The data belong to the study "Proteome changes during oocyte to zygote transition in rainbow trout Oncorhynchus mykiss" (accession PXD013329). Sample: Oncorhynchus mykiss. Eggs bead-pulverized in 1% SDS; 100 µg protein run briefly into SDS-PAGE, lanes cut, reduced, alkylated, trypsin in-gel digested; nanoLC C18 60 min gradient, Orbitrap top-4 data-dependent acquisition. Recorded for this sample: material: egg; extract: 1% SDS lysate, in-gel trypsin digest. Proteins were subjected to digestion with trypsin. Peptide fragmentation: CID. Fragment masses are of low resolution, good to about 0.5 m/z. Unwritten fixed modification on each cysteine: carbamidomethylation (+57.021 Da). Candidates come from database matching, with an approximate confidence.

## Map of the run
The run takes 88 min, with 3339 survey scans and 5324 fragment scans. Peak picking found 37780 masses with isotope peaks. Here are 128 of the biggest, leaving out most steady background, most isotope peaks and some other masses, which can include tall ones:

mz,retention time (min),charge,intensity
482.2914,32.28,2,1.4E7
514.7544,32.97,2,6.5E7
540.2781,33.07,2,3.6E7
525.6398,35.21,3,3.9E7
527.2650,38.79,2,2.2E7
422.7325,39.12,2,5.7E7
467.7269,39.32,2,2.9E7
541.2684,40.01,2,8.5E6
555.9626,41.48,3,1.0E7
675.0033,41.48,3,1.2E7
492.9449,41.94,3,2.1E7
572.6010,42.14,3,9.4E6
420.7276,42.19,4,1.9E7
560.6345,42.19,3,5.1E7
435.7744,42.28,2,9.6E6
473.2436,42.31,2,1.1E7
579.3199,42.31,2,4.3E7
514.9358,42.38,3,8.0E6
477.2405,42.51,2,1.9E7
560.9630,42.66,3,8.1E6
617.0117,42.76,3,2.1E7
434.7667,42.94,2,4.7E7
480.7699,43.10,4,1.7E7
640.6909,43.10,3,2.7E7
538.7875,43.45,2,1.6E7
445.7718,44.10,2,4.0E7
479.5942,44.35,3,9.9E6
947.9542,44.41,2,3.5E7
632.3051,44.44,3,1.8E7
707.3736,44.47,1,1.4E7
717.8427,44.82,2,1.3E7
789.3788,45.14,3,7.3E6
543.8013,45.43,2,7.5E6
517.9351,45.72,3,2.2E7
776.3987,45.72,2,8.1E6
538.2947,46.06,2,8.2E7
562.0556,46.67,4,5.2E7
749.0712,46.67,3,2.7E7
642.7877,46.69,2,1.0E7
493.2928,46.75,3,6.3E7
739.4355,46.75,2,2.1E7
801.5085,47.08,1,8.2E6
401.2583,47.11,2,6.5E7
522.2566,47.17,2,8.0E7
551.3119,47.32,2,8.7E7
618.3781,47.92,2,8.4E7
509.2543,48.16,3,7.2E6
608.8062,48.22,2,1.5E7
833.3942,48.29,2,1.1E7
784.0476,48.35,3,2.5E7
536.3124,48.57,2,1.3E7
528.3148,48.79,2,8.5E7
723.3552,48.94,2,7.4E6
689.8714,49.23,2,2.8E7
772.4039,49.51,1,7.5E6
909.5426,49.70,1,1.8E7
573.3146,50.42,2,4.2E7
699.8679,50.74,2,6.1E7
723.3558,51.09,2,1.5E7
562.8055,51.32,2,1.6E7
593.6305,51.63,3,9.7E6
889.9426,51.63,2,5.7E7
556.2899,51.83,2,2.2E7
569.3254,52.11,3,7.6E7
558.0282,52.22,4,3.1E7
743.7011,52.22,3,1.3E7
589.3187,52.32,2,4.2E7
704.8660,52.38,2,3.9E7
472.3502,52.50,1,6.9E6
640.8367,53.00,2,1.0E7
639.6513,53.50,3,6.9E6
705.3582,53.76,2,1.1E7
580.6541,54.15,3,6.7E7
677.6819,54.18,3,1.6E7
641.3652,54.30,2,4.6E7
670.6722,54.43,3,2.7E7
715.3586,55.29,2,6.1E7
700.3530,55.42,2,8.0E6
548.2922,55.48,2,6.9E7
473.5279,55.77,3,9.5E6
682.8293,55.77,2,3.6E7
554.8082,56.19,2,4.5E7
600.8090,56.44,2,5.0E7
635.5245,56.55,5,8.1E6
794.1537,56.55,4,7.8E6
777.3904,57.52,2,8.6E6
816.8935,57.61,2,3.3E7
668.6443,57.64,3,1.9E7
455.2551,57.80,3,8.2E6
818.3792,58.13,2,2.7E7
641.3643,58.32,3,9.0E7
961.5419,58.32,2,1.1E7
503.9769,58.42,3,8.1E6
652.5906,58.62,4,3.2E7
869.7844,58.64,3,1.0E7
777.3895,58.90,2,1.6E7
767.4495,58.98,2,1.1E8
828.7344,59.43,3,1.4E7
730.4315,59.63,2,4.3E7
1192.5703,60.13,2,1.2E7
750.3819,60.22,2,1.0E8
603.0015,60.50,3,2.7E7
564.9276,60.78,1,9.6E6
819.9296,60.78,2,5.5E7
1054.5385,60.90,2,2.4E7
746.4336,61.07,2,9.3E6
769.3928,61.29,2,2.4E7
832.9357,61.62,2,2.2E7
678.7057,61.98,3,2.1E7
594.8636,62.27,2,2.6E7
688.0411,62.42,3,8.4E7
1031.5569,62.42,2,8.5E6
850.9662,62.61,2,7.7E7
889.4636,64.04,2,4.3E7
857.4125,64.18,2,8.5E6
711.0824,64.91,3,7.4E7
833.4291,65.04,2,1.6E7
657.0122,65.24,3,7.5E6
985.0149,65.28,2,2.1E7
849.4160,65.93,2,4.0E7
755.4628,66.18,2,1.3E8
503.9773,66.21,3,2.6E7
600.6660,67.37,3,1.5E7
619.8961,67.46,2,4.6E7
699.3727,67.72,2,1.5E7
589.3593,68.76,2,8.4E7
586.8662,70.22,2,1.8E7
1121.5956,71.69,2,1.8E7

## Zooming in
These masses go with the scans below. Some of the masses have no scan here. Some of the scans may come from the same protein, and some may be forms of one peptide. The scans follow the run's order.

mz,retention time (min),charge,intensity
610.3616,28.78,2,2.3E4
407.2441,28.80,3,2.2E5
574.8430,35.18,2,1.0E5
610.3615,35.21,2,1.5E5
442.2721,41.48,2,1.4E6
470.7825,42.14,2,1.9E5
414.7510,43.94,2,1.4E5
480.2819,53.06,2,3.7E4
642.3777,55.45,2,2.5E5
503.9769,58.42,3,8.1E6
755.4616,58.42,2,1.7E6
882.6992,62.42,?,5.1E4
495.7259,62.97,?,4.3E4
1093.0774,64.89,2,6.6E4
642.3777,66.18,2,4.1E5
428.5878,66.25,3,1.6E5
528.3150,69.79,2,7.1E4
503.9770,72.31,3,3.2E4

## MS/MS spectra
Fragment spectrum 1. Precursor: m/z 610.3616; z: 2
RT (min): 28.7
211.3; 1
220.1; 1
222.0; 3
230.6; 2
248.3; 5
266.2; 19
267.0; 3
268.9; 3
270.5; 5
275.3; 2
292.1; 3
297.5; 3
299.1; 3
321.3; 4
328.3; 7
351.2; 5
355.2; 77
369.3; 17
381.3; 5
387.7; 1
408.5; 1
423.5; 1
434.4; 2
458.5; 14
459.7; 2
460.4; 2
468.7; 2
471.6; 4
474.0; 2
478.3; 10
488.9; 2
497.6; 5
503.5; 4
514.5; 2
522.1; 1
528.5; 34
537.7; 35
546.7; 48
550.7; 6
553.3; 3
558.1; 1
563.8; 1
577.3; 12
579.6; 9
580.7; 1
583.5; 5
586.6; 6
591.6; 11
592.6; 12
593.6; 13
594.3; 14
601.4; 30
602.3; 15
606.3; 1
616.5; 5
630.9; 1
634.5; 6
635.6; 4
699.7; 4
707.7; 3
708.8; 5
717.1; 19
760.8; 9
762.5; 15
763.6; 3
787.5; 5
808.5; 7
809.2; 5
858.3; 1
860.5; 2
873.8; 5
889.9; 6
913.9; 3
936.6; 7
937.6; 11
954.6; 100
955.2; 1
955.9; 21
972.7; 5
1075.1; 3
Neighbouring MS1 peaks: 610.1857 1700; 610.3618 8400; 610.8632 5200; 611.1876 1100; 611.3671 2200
Fragment assignments: 458.5 y4 | 586.6 y5 | 954.6 y9 | 546.7 y10++ | 266.2 b3 | 434.4 b5 | 634.5 b7 | 762.5 b8 | 972.7 b10 | 936.6 y9-H2O | 937.6 y9-NH3 | 616.5 b7-H2O | 537.7 b11++ or y10-H2O++ | 601.4 precursor-H2O++ | 763.6 b8 iso1
Rank 1: AGHPASIKPITK
Assignment confidence: near certain
Source protein: Vitellogenin (vtg1, Q92093)

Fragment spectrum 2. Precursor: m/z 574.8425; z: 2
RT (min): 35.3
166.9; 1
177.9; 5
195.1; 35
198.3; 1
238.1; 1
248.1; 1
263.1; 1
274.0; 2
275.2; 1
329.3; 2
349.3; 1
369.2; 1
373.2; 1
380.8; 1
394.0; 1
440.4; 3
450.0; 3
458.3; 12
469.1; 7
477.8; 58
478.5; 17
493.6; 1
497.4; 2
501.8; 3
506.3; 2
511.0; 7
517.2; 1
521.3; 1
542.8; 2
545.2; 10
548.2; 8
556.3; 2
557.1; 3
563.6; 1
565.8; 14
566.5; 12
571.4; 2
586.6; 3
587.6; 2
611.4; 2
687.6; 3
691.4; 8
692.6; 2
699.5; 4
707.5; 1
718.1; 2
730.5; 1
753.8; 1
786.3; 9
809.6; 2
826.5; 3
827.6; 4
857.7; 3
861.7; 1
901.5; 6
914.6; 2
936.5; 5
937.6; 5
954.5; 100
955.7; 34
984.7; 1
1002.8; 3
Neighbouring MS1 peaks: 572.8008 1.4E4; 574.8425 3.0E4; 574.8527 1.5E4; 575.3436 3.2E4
Relative to scan 1, the neutral mass is about 71.04 Da lighter. Shared peaks include scan 1's y4 and y9. Moved by the same mass: that scan's b3 to 195.1 (b2 here), b8 to 691.4 (b7 here), b10 to 901.5 (b9 here).
Fragment assignments: 458.3 y4 | 699.5 y6 | 786.3 y7 | 857.7 y8 | 954.5 y9 | 477.8 y9++ | 195.1 b2 | 691.4 b7 | 901.5 b9 | 501.8 b10++ | 440.4 y4-H2O | 936.5 y9-H2O | 937.6 y9-NH3 | 545.2 b6-H2O | 565.8 precursor-H2O++ | 692.6 b7 iso1 | 955.7 y9 iso1
Rank 1: GHPASIKPITK
Assignment confidence: near certain
Source protein: Vitellogenin (vtg1, Q92093)

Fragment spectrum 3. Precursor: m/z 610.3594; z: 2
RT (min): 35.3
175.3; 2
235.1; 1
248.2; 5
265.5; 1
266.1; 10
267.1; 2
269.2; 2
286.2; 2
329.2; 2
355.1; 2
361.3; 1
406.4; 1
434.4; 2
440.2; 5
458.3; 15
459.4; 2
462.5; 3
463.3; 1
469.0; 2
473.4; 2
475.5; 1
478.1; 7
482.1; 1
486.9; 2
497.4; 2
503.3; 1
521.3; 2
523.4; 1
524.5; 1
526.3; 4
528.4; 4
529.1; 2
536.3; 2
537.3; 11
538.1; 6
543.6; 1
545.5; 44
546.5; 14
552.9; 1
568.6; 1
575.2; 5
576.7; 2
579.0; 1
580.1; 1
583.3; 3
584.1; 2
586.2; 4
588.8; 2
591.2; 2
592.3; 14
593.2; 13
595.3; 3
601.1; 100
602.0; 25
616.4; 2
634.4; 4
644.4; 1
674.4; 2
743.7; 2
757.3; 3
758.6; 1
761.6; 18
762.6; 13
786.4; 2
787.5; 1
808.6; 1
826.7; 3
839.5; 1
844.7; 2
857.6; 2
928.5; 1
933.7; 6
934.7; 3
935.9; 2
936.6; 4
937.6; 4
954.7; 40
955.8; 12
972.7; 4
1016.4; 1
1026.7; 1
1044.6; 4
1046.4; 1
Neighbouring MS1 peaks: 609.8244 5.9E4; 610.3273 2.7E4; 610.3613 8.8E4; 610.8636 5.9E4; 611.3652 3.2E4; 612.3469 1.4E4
Same precursor as scan 1, but 7 min later. Recurring here: that scan's b3, b5, b7, b10, y4 and y9.
Fragment assignments: 458.3 y4 | 857.6 y8 | 954.7 y9 | 266.1 b3 | 434.4 b5 | 634.4 b7 | 972.7 b10 | 936.6 y9-H2O | 537.3 b11++ or y10-H2O++ | 601.1 precursor-H2O++ | 459.4 y4 iso1 | 955.8 y9 iso1
Rank 1: AGHPASIKPITK
Assignment confidence: very likely
Source protein: Vitellogenin (vtg1, Q92093)

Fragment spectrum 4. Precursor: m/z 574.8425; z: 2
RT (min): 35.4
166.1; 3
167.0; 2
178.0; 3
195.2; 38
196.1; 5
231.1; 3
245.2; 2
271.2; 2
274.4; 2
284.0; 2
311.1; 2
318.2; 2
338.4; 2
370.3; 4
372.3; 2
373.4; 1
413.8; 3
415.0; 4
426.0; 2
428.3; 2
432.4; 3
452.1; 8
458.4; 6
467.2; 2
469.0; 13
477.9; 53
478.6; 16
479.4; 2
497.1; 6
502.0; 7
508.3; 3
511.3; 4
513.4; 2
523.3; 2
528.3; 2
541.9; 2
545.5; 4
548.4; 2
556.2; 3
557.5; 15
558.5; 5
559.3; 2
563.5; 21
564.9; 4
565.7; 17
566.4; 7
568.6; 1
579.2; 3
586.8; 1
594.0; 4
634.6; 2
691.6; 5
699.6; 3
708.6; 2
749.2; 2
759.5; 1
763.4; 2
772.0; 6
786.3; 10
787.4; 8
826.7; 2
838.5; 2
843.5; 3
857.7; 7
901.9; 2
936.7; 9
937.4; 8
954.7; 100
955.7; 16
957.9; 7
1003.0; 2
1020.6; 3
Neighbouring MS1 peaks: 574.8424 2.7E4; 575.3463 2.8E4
The same precursor as scan 2 and at about the same time. Recurring here: that scan's b2, b7, y4, y6, y8, y9 and y9++.
Fragment assignments: 458.4 y4 | 699.6 y6 | 857.7 y8 | 954.7 y9 | 477.9 y9++ | 195.2 b2 | 563.5 b6 | 691.6 b7 | 936.7 y9-H2O | 469.0 y9-H2O++ | 432.4 b5-H2O | 545.5 b6-H2O | 565.7 precursor-H2O++ | 955.7 y9 iso1
Rank 1: GHPASIKPITK
Assignment confidence: near certain
Source protein: Vitellogenin (vtg1, Q92093)

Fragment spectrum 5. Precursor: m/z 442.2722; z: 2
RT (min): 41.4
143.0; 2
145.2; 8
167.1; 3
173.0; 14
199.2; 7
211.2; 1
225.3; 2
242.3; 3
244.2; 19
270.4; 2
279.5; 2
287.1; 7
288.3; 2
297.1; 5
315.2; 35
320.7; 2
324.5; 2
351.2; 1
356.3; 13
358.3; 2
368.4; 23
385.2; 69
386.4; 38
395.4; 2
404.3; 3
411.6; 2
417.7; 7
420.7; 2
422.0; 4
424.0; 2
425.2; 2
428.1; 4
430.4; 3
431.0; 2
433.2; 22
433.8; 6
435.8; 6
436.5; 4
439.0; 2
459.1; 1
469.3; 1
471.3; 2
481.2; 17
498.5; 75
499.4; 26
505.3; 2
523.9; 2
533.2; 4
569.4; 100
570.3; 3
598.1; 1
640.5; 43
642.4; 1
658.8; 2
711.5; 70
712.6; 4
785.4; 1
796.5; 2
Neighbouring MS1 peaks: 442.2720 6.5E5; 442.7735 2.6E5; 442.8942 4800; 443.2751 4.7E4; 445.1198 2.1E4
Fragment assignments: 385.2 y3 | 498.5 y4 | 569.4 y5 | 640.5 y6 | 711.5 y7 | 356.3 y7++ | 173.0 b2 | 244.2 b3 | 315.2 b4 | 499.4 b6 | 297.1 b4-H2O | 481.2 b6-H2O | 145.2 a2 | 358.3 a5 | 368.4 y3-NH3 or b5-H2O | 433.2 precursor-H2O++ | 570.3 y5 iso1 | 712.6 y7 iso1
Rank 1: TAAAALPLR
Assignment confidence: near certain
Source protein: Vitellogenin (vtg1, Q92093)

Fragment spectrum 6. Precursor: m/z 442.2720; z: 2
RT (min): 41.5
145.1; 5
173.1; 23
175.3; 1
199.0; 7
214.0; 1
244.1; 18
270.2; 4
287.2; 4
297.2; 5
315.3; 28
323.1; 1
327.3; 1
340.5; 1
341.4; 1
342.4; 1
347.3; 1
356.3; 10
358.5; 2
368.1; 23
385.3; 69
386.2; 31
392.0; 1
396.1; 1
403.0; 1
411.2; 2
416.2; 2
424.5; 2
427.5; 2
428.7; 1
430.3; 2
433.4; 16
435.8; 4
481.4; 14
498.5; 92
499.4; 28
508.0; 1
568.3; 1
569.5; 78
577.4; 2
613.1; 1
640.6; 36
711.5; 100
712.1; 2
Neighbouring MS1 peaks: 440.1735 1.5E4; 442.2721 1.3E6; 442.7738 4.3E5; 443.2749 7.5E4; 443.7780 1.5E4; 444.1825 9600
Same precursor as scan 5 and at about the same time. Shared peaks include that scan's b3, b4, y3, y4, y5, y6, y7 and y7++.
Fragment assignments: 385.3 y3 | 498.5 y4 | 569.5 y5 | 640.6 y6 | 711.5 y7 | 356.3 y7++ | 173.1 b2 | 244.1 b3 | 315.3 b4 | 270.2 y2-H2O | 297.2 b4-H2O | 145.1 a2 | 287.2 a4 | 368.1 b5-H2O or y3-NH3 | 481.4 b6-H2O or y4-NH3 | 433.4 precursor-H2O++
Rank 1: TAAAALPLR
Assignment confidence: near certain
Source protein: Vitellogenin (vtg1, Q92093)

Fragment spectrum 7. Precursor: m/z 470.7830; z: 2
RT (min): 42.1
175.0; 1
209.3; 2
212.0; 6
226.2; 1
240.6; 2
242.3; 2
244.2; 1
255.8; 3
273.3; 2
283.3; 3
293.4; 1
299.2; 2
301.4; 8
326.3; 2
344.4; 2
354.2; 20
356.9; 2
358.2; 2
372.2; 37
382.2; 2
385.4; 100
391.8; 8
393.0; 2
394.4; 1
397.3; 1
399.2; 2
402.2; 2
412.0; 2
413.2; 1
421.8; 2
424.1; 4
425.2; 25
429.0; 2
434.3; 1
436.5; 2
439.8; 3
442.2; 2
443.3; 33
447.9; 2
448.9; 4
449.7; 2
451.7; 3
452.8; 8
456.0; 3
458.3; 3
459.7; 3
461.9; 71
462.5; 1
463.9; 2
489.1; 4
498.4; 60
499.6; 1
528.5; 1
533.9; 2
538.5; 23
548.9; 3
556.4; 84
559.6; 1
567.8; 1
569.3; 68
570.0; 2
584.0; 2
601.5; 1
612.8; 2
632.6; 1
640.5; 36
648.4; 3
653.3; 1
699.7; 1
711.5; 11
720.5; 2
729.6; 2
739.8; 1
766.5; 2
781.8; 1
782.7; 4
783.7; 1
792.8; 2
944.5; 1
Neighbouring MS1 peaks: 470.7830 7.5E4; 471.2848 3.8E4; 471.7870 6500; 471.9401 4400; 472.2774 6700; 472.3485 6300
Compared with scan 5, this peptide measures about 57.02 Da heavier. Shared peaks include that scan's y3, y4, y5, y6 and y7. Moved by the same mass: that scan's b3 to 301.4 (b4 here), b4 to 372.2 (b5 here), b6 to 556.4 (b7 here).
Fragment assignments: 385.4 y3 | 498.4 y4 | 569.3 y5 | 640.5 y6 | 711.5 y7 | 782.7 y8 | 391.8 y8++ | 301.4 b4 | 372.2 b5 | 443.3 b6 | 556.4 b7 | 283.3 b4-H2O | 354.2 b5-H2O | 425.2 b6-H2O | 538.5 b7-H2O | 273.3 a4 | 461.9 precursor-H2O++ | 499.6 y4 iso1 | 783.7 y8 iso1
Rank 1: GTAAAALPLR
Assignment confidence: near certain
Source protein: Vitellogenin (vtg1, Q92093)

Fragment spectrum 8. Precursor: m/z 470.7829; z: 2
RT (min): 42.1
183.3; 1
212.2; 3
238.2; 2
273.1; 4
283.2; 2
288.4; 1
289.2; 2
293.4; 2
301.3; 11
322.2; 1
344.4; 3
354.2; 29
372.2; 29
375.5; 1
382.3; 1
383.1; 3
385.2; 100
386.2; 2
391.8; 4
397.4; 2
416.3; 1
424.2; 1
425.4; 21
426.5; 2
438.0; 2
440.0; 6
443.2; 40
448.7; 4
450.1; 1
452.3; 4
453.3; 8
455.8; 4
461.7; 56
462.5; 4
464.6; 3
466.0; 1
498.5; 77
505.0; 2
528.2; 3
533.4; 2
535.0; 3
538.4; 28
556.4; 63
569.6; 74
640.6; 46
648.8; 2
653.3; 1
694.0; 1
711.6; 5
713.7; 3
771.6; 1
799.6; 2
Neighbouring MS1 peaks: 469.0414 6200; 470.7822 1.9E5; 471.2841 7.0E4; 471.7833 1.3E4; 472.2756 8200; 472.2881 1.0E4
The same precursor as scan 7 and at about the same time. Shared peaks include that scan's b6, b7, y3, y4, y5, y6, y7 and y8++.
Fragment assignments: 385.2 y3 | 498.5 y4 | 569.6 y5 | 640.6 y6 | 711.6 y7 | 391.8 y8++ | 301.3 b4 | 372.2 b5 | 443.2 b6 | 556.4 b7 | 212.2 b3-H2O | 283.2 b4-H2O | 354.2 b5-H2O | 425.4 b6-H2O | 538.4 b7-H2O | 461.7 precursor-H2O++ | 386.2 y3 iso1 | 426.5 b6-H2O iso1
Rank 1: GTAAAALPLR
Assignment confidence: near certain
Source protein: Vitellogenin (vtg1, Q92093)

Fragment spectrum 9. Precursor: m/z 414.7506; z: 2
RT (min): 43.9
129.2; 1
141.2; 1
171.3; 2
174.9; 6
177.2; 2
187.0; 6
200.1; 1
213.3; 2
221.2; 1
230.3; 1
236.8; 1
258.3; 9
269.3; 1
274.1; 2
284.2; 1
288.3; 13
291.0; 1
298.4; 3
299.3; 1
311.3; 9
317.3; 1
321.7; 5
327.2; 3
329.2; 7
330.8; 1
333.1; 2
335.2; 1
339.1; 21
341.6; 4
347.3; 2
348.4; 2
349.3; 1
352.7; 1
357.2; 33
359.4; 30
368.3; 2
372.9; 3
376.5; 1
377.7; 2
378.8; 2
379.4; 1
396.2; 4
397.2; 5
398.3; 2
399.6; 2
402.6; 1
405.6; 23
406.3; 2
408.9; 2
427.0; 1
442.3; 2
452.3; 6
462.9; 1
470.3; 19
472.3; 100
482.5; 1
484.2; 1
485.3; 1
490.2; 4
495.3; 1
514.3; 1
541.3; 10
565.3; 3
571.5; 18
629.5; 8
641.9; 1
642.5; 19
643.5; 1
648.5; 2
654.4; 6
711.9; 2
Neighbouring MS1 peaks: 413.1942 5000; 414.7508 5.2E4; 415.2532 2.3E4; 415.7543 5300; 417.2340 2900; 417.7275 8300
Fragment assignments: 288.3 y2 | 359.4 y3 | 472.3 y4 | 571.5 y5 | 642.5 y6 | 321.7 y6++ | 187.0 b2 | 258.3 b3 | 357.2 b4 | 470.3 b5 | 541.3 b6 | 654.4 b7 | 339.1 b4-H2O | 452.3 b5-H2O | 329.2 a4 | 405.6 precursor-H2O++ | 643.5 y6 iso1
Rank 1: ADAVLALR
Assignment confidence: near certain
Source protein: Vitellogenin (vtg1, Q92093)

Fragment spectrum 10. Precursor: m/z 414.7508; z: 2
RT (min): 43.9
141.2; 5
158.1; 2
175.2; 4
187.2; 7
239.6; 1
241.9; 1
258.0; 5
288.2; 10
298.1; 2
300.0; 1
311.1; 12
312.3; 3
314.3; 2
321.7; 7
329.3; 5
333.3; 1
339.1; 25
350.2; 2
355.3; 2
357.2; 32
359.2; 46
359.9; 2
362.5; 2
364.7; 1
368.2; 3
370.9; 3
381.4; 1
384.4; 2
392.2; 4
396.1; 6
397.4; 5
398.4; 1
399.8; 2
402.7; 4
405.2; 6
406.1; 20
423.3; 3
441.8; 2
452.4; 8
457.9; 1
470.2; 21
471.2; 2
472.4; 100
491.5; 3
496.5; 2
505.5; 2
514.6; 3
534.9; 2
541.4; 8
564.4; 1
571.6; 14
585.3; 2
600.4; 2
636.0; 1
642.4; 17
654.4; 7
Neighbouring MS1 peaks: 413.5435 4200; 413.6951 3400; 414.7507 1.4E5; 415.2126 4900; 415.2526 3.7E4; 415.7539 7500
Same precursor as scan 9 and at about the same time. Shared peaks include scan 9's b5, b6, b7, y2, y3, y4, y6 and y6++.
Fragment assignments: 175.2 y1 | 288.2 y2 | 359.2 y3 | 472.4 y4 | 642.4 y6 | 321.7 y6++ | 187.2 b2 | 357.2 b4 | 470.2 b5 | 541.4 b6 | 654.4 b7 | 339.1 b4-H2O | 452.4 b5-H2O | 406.1 precursor-H2O++ | 471.2 b5 iso1
Rank 1: ADAVLALR
Assignment confidence: near certain
Source protein: Vitellogenin (vtg1, Q92093)

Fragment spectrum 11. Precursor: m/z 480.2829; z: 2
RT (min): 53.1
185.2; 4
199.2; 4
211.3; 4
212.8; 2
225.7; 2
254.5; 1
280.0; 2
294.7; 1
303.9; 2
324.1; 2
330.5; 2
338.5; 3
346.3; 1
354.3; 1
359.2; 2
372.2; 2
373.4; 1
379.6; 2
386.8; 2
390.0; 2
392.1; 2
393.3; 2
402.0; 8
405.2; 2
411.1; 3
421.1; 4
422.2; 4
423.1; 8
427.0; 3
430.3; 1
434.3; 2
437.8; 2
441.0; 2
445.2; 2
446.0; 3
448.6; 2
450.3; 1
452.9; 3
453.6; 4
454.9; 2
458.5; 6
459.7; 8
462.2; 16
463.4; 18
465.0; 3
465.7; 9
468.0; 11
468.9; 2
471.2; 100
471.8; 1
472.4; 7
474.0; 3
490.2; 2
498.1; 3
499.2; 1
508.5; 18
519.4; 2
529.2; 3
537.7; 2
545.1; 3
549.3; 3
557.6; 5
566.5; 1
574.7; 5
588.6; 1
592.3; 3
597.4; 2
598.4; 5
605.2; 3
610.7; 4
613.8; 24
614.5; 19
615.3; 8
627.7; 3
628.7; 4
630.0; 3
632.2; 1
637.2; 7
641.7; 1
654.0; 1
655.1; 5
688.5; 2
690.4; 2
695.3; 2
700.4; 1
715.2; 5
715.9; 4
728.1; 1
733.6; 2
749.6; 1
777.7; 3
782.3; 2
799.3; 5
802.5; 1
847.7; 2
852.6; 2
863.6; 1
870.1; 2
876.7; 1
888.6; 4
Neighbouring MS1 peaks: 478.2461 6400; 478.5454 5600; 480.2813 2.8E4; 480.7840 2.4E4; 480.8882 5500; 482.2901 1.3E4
Fragment assignments: 324.1 b3 | 423.1 b4 | 799.3 b8 | 199.2 a2 | 471.2 precursor-H2O++
Rank 1: LLPVFGTAAA
Assignment confidence: likely
Source protein: Vitellogenin (vtg1, Q92093), if the peptide is right

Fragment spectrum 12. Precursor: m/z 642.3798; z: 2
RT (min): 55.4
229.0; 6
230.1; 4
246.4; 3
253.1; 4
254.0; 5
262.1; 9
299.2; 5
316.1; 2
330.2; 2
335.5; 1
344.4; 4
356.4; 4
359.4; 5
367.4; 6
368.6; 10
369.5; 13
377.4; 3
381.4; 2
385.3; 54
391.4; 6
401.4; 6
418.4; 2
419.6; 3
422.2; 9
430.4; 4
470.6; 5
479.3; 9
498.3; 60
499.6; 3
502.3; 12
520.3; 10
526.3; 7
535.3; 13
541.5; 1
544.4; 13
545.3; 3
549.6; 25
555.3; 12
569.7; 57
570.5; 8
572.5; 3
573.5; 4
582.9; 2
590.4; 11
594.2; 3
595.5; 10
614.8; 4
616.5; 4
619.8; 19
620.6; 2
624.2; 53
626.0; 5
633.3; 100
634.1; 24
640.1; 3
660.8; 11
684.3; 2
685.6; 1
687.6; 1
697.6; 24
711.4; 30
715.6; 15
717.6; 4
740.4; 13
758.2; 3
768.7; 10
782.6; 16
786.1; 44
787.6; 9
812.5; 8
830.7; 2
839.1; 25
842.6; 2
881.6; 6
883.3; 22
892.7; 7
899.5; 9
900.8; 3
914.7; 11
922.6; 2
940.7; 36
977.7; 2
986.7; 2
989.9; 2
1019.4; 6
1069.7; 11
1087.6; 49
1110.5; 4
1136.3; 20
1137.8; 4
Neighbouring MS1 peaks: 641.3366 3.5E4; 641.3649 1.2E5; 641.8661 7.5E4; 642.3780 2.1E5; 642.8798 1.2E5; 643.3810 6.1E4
Compared with scan 7, the neutral mass is about 343.19 Da heavier. Recurring here: that scan's y3, y4, y5, y7 and y8. Shifted by that mass: scan 7's b5 to 715.6 (b8 here), b7 to 899.5 (b10 here).
Fragment assignments: 385.3 y3 | 498.3 y4 | 569.7 y5 | 711.4 y7 | 782.6 y8 | 940.7 y10 | 1087.6 y11 | 544.4 y11++ | 344.4 b3 | 401.4 b4 | 502.3 b5 | 573.5 b6 | 715.6 b8 | 899.5 b10 | 367.4 y3-H2O | 922.6 y10-H2O | 1069.7 y11-H2O | 555.3 b6-H2O | 881.6 b10-H2O | 633.3 precursor-H2O++ | 570.5 y5 iso1
Rank 1: PVFGTAAAALPLR
Assignment confidence: near certain
Source protein: Vitellogenin (vtg1, Q92093)

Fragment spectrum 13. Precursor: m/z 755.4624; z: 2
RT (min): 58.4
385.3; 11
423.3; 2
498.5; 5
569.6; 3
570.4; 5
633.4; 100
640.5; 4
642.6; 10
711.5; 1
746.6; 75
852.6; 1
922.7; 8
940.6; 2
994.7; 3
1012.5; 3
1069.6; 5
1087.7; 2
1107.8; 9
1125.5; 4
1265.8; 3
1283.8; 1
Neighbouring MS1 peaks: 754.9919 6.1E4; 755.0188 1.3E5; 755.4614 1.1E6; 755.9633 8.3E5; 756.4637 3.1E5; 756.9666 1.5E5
Relative to scan 12, this peptide measures about 226.17 Da heavier. The peaks in common include that scan's y3, y4, y5 and y10. Moved by the same mass: that scan's b3 to 570.4 (b5 here), b10 to 1125.5 (b12 here).
Fragment assignments: 385.3 y3 | 498.5 y4 | 569.6 y5 | 640.5 y6 | 940.6 y10 | 1283.8 y13 | 642.6 y13++ | 423.3 b4 | 570.4 b5 | 1012.5 b11 | 1125.5 b12 | 922.7 y10-H2O | 1069.6 y11-H2O | 1265.8 y13-H2O | 633.4 y13-H2O++ | 852.6 b9-H2O | 994.7 b11-H2O | 1107.8 b12-H2O | 746.6 precursor-H2O++
Rank 1: LLPVFGTAAAALPLR
Assignment confidence: near certain
Source protein: Vitellogenin (vtg1, Q92093)

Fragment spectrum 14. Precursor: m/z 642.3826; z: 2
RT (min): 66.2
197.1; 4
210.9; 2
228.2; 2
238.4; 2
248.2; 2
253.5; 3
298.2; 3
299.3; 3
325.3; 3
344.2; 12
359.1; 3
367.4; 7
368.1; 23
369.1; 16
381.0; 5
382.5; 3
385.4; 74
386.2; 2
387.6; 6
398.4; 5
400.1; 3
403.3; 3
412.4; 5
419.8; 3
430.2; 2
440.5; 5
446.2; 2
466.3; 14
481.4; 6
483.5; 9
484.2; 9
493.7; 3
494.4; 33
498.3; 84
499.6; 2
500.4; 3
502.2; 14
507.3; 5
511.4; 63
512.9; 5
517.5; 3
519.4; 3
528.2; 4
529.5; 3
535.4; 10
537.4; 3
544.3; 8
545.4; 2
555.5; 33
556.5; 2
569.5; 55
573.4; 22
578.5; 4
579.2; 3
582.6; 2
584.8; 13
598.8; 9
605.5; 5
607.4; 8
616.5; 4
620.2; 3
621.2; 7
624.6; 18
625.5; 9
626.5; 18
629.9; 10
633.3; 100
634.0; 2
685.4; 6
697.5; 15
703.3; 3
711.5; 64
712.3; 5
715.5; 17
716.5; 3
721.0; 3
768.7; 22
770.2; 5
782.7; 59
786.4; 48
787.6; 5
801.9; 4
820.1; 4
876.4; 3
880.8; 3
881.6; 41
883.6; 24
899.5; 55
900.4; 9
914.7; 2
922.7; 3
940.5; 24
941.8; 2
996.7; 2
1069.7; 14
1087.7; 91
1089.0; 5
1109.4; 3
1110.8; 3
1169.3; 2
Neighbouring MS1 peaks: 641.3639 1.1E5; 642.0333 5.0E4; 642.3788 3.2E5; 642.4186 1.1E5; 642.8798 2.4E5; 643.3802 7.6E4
The same precursor as scan 12, but 11 min later. Shared peaks include scan 12's b10, y3, y4, y5, y7, y8, y10 and y11.
Fragment assignments: 385.4 y3 | 498.3 y4 | 569.5 y5 | 711.5 y7 | 782.7 y8 | 883.6 y9 | 940.5 y10 | 1087.7 y11 | 197.1 b2 | 344.2 b3 | 502.2 b5 | 573.4 b6 | 715.5 b8 | 786.4 b9 | 899.5 b10 | 996.7 b11 | 367.4 y3-H2O | 481.4 y4-NH3 | 922.7 y10-H2O | 1069.7 y11-H2O | 535.4 y11-H2O++ | 484.2 b5-H2O | 626.5 b7-H2O | 697.5 b8-H2O | 768.7 b9-H2O | 881.6 b10-H2O | 633.3 precursor-H2O++ | 386.2 y3 iso1 | 716.5 b8 iso1 | 787.6 b9 iso1 | 900.4 b10 iso1
Rank 1: PVFGTAAAALPLR
Assignment confidence: very likely
Source protein: Vitellogenin (vtg1, Q92093)

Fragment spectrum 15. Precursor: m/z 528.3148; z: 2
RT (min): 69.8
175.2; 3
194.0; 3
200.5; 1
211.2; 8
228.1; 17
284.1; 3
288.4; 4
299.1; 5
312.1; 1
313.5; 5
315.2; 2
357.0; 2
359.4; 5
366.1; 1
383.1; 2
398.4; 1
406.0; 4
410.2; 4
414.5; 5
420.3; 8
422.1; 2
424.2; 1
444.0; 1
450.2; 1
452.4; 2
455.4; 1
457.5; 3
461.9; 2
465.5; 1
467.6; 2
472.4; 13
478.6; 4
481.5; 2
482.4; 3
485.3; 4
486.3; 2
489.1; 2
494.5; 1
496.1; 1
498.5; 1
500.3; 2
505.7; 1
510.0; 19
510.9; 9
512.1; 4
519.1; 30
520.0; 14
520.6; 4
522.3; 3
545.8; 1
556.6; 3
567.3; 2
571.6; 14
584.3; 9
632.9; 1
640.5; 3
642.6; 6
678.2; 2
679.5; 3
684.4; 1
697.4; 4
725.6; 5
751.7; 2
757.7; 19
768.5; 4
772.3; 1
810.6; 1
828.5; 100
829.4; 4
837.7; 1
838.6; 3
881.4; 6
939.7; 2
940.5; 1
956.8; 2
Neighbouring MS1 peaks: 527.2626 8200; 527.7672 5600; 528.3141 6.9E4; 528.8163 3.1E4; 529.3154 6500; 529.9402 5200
Relative to scan 10, this peptide measures about 227.13 Da heavier. The peaks in common include that scan's y1, y2, y3, y4 and y6. Moved by the same mass: that scan's b2 to 414.5 (b4 here), b4 to 584.3 (b6 here), b5 to 697.4 (b7 here), b6 to 768.5 (b8 here), b7 to 881.4 (b9 here).
Fragment assignments: 175.2 y1 | 288.4 y2 | 359.4 y3 | 472.4 y4 | 571.6 y5 | 642.6 y6 | 757.7 y7 | 828.5 y8 | 228.1 b2 | 299.1 b3 | 414.5 b4 | 485.3 b5 | 584.3 b6 | 697.4 b7 | 768.5 b8 | 881.4 b9 | 211.2 b2-NH3 | 567.3 b6-NH3 | 679.5 b7-H2O | 519.1 precursor-H2O++ | 829.4 y8 iso1
Rank 1: VQADAVLALR
Assignment confidence: near certain
Source protein: Vitellogenin (vtg1, Q92093)

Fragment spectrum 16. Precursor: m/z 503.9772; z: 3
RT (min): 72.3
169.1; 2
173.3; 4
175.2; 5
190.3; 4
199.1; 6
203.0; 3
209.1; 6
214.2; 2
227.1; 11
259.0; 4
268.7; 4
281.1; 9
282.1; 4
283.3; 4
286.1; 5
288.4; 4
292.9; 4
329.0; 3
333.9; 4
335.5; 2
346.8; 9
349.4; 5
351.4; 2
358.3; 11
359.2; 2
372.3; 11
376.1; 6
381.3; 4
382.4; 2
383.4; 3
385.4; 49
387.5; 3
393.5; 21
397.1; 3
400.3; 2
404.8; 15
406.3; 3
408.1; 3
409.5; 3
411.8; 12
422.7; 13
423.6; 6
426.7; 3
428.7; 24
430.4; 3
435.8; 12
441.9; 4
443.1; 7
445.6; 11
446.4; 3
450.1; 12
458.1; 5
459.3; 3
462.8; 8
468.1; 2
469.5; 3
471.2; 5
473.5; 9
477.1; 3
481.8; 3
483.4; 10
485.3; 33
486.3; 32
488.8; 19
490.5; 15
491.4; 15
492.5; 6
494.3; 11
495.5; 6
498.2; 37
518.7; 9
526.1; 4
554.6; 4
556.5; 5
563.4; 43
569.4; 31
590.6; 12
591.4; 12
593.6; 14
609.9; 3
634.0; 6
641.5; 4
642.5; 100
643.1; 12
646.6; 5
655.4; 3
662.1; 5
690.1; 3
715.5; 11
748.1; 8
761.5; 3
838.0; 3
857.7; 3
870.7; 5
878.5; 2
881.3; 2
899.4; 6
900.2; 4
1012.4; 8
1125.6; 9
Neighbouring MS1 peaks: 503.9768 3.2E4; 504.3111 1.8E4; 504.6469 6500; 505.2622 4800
The same neutral mass as scan 13, in a different charge state, but 14 min later. The peaks in common include that scan's b12, y3, y5 and y13++.
Fragment assignments: 175.2 y1 | 288.4 y2 | 385.4 y3 | 569.4 y5 | 642.5 y13++ | 227.1 b2 | 435.8 b9++ | 1125.6 b12 | 563.4 b12++
Rank 1: LLPVFGTAAAALPLR
Assignment confidence: near certain
Source protein: Vitellogenin (vtg1, Q92093)

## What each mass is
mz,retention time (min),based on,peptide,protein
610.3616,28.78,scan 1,AGHPASIKPITK,vtg1
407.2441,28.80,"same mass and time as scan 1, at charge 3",AGHPASIKPITK,vtg1
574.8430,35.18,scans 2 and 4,GHPASIKPITK,vtg1
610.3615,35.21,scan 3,AGHPASIKPITK,vtg1
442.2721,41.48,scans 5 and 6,TAAAALPLR,vtg1
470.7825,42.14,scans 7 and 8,GTAAAALPLR,vtg1
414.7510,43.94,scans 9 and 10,ADAVLALR,vtg1
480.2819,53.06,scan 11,LLPVFGTAAA (uncertain),"vtg1, if the peptide is right"
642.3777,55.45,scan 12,PVFGTAAAALPLR,vtg1
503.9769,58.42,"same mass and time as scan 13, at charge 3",LLPVFGTAAAALPLR,vtg1
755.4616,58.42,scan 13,LLPVFGTAAAALPLR,vtg1
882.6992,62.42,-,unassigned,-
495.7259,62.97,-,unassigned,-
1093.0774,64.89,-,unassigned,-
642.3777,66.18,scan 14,PVFGTAAAALPLR,vtg1
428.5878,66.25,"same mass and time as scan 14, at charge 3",PVFGTAAAALPLR,vtg1
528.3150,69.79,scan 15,VQADAVLALR,vtg1
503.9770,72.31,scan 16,LLPVFGTAAAALPLR,vtg1

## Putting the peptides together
- Scans 1, 2, 3, 4, 5, 6, 7, 8, 9, 10, 12, 13, 14, 15 and 16: 8 peptides of Vitellogenin (vtg1, Q92093). These scans cover residues 487-523 of its 1659 residues. Scan 11 may belong here too.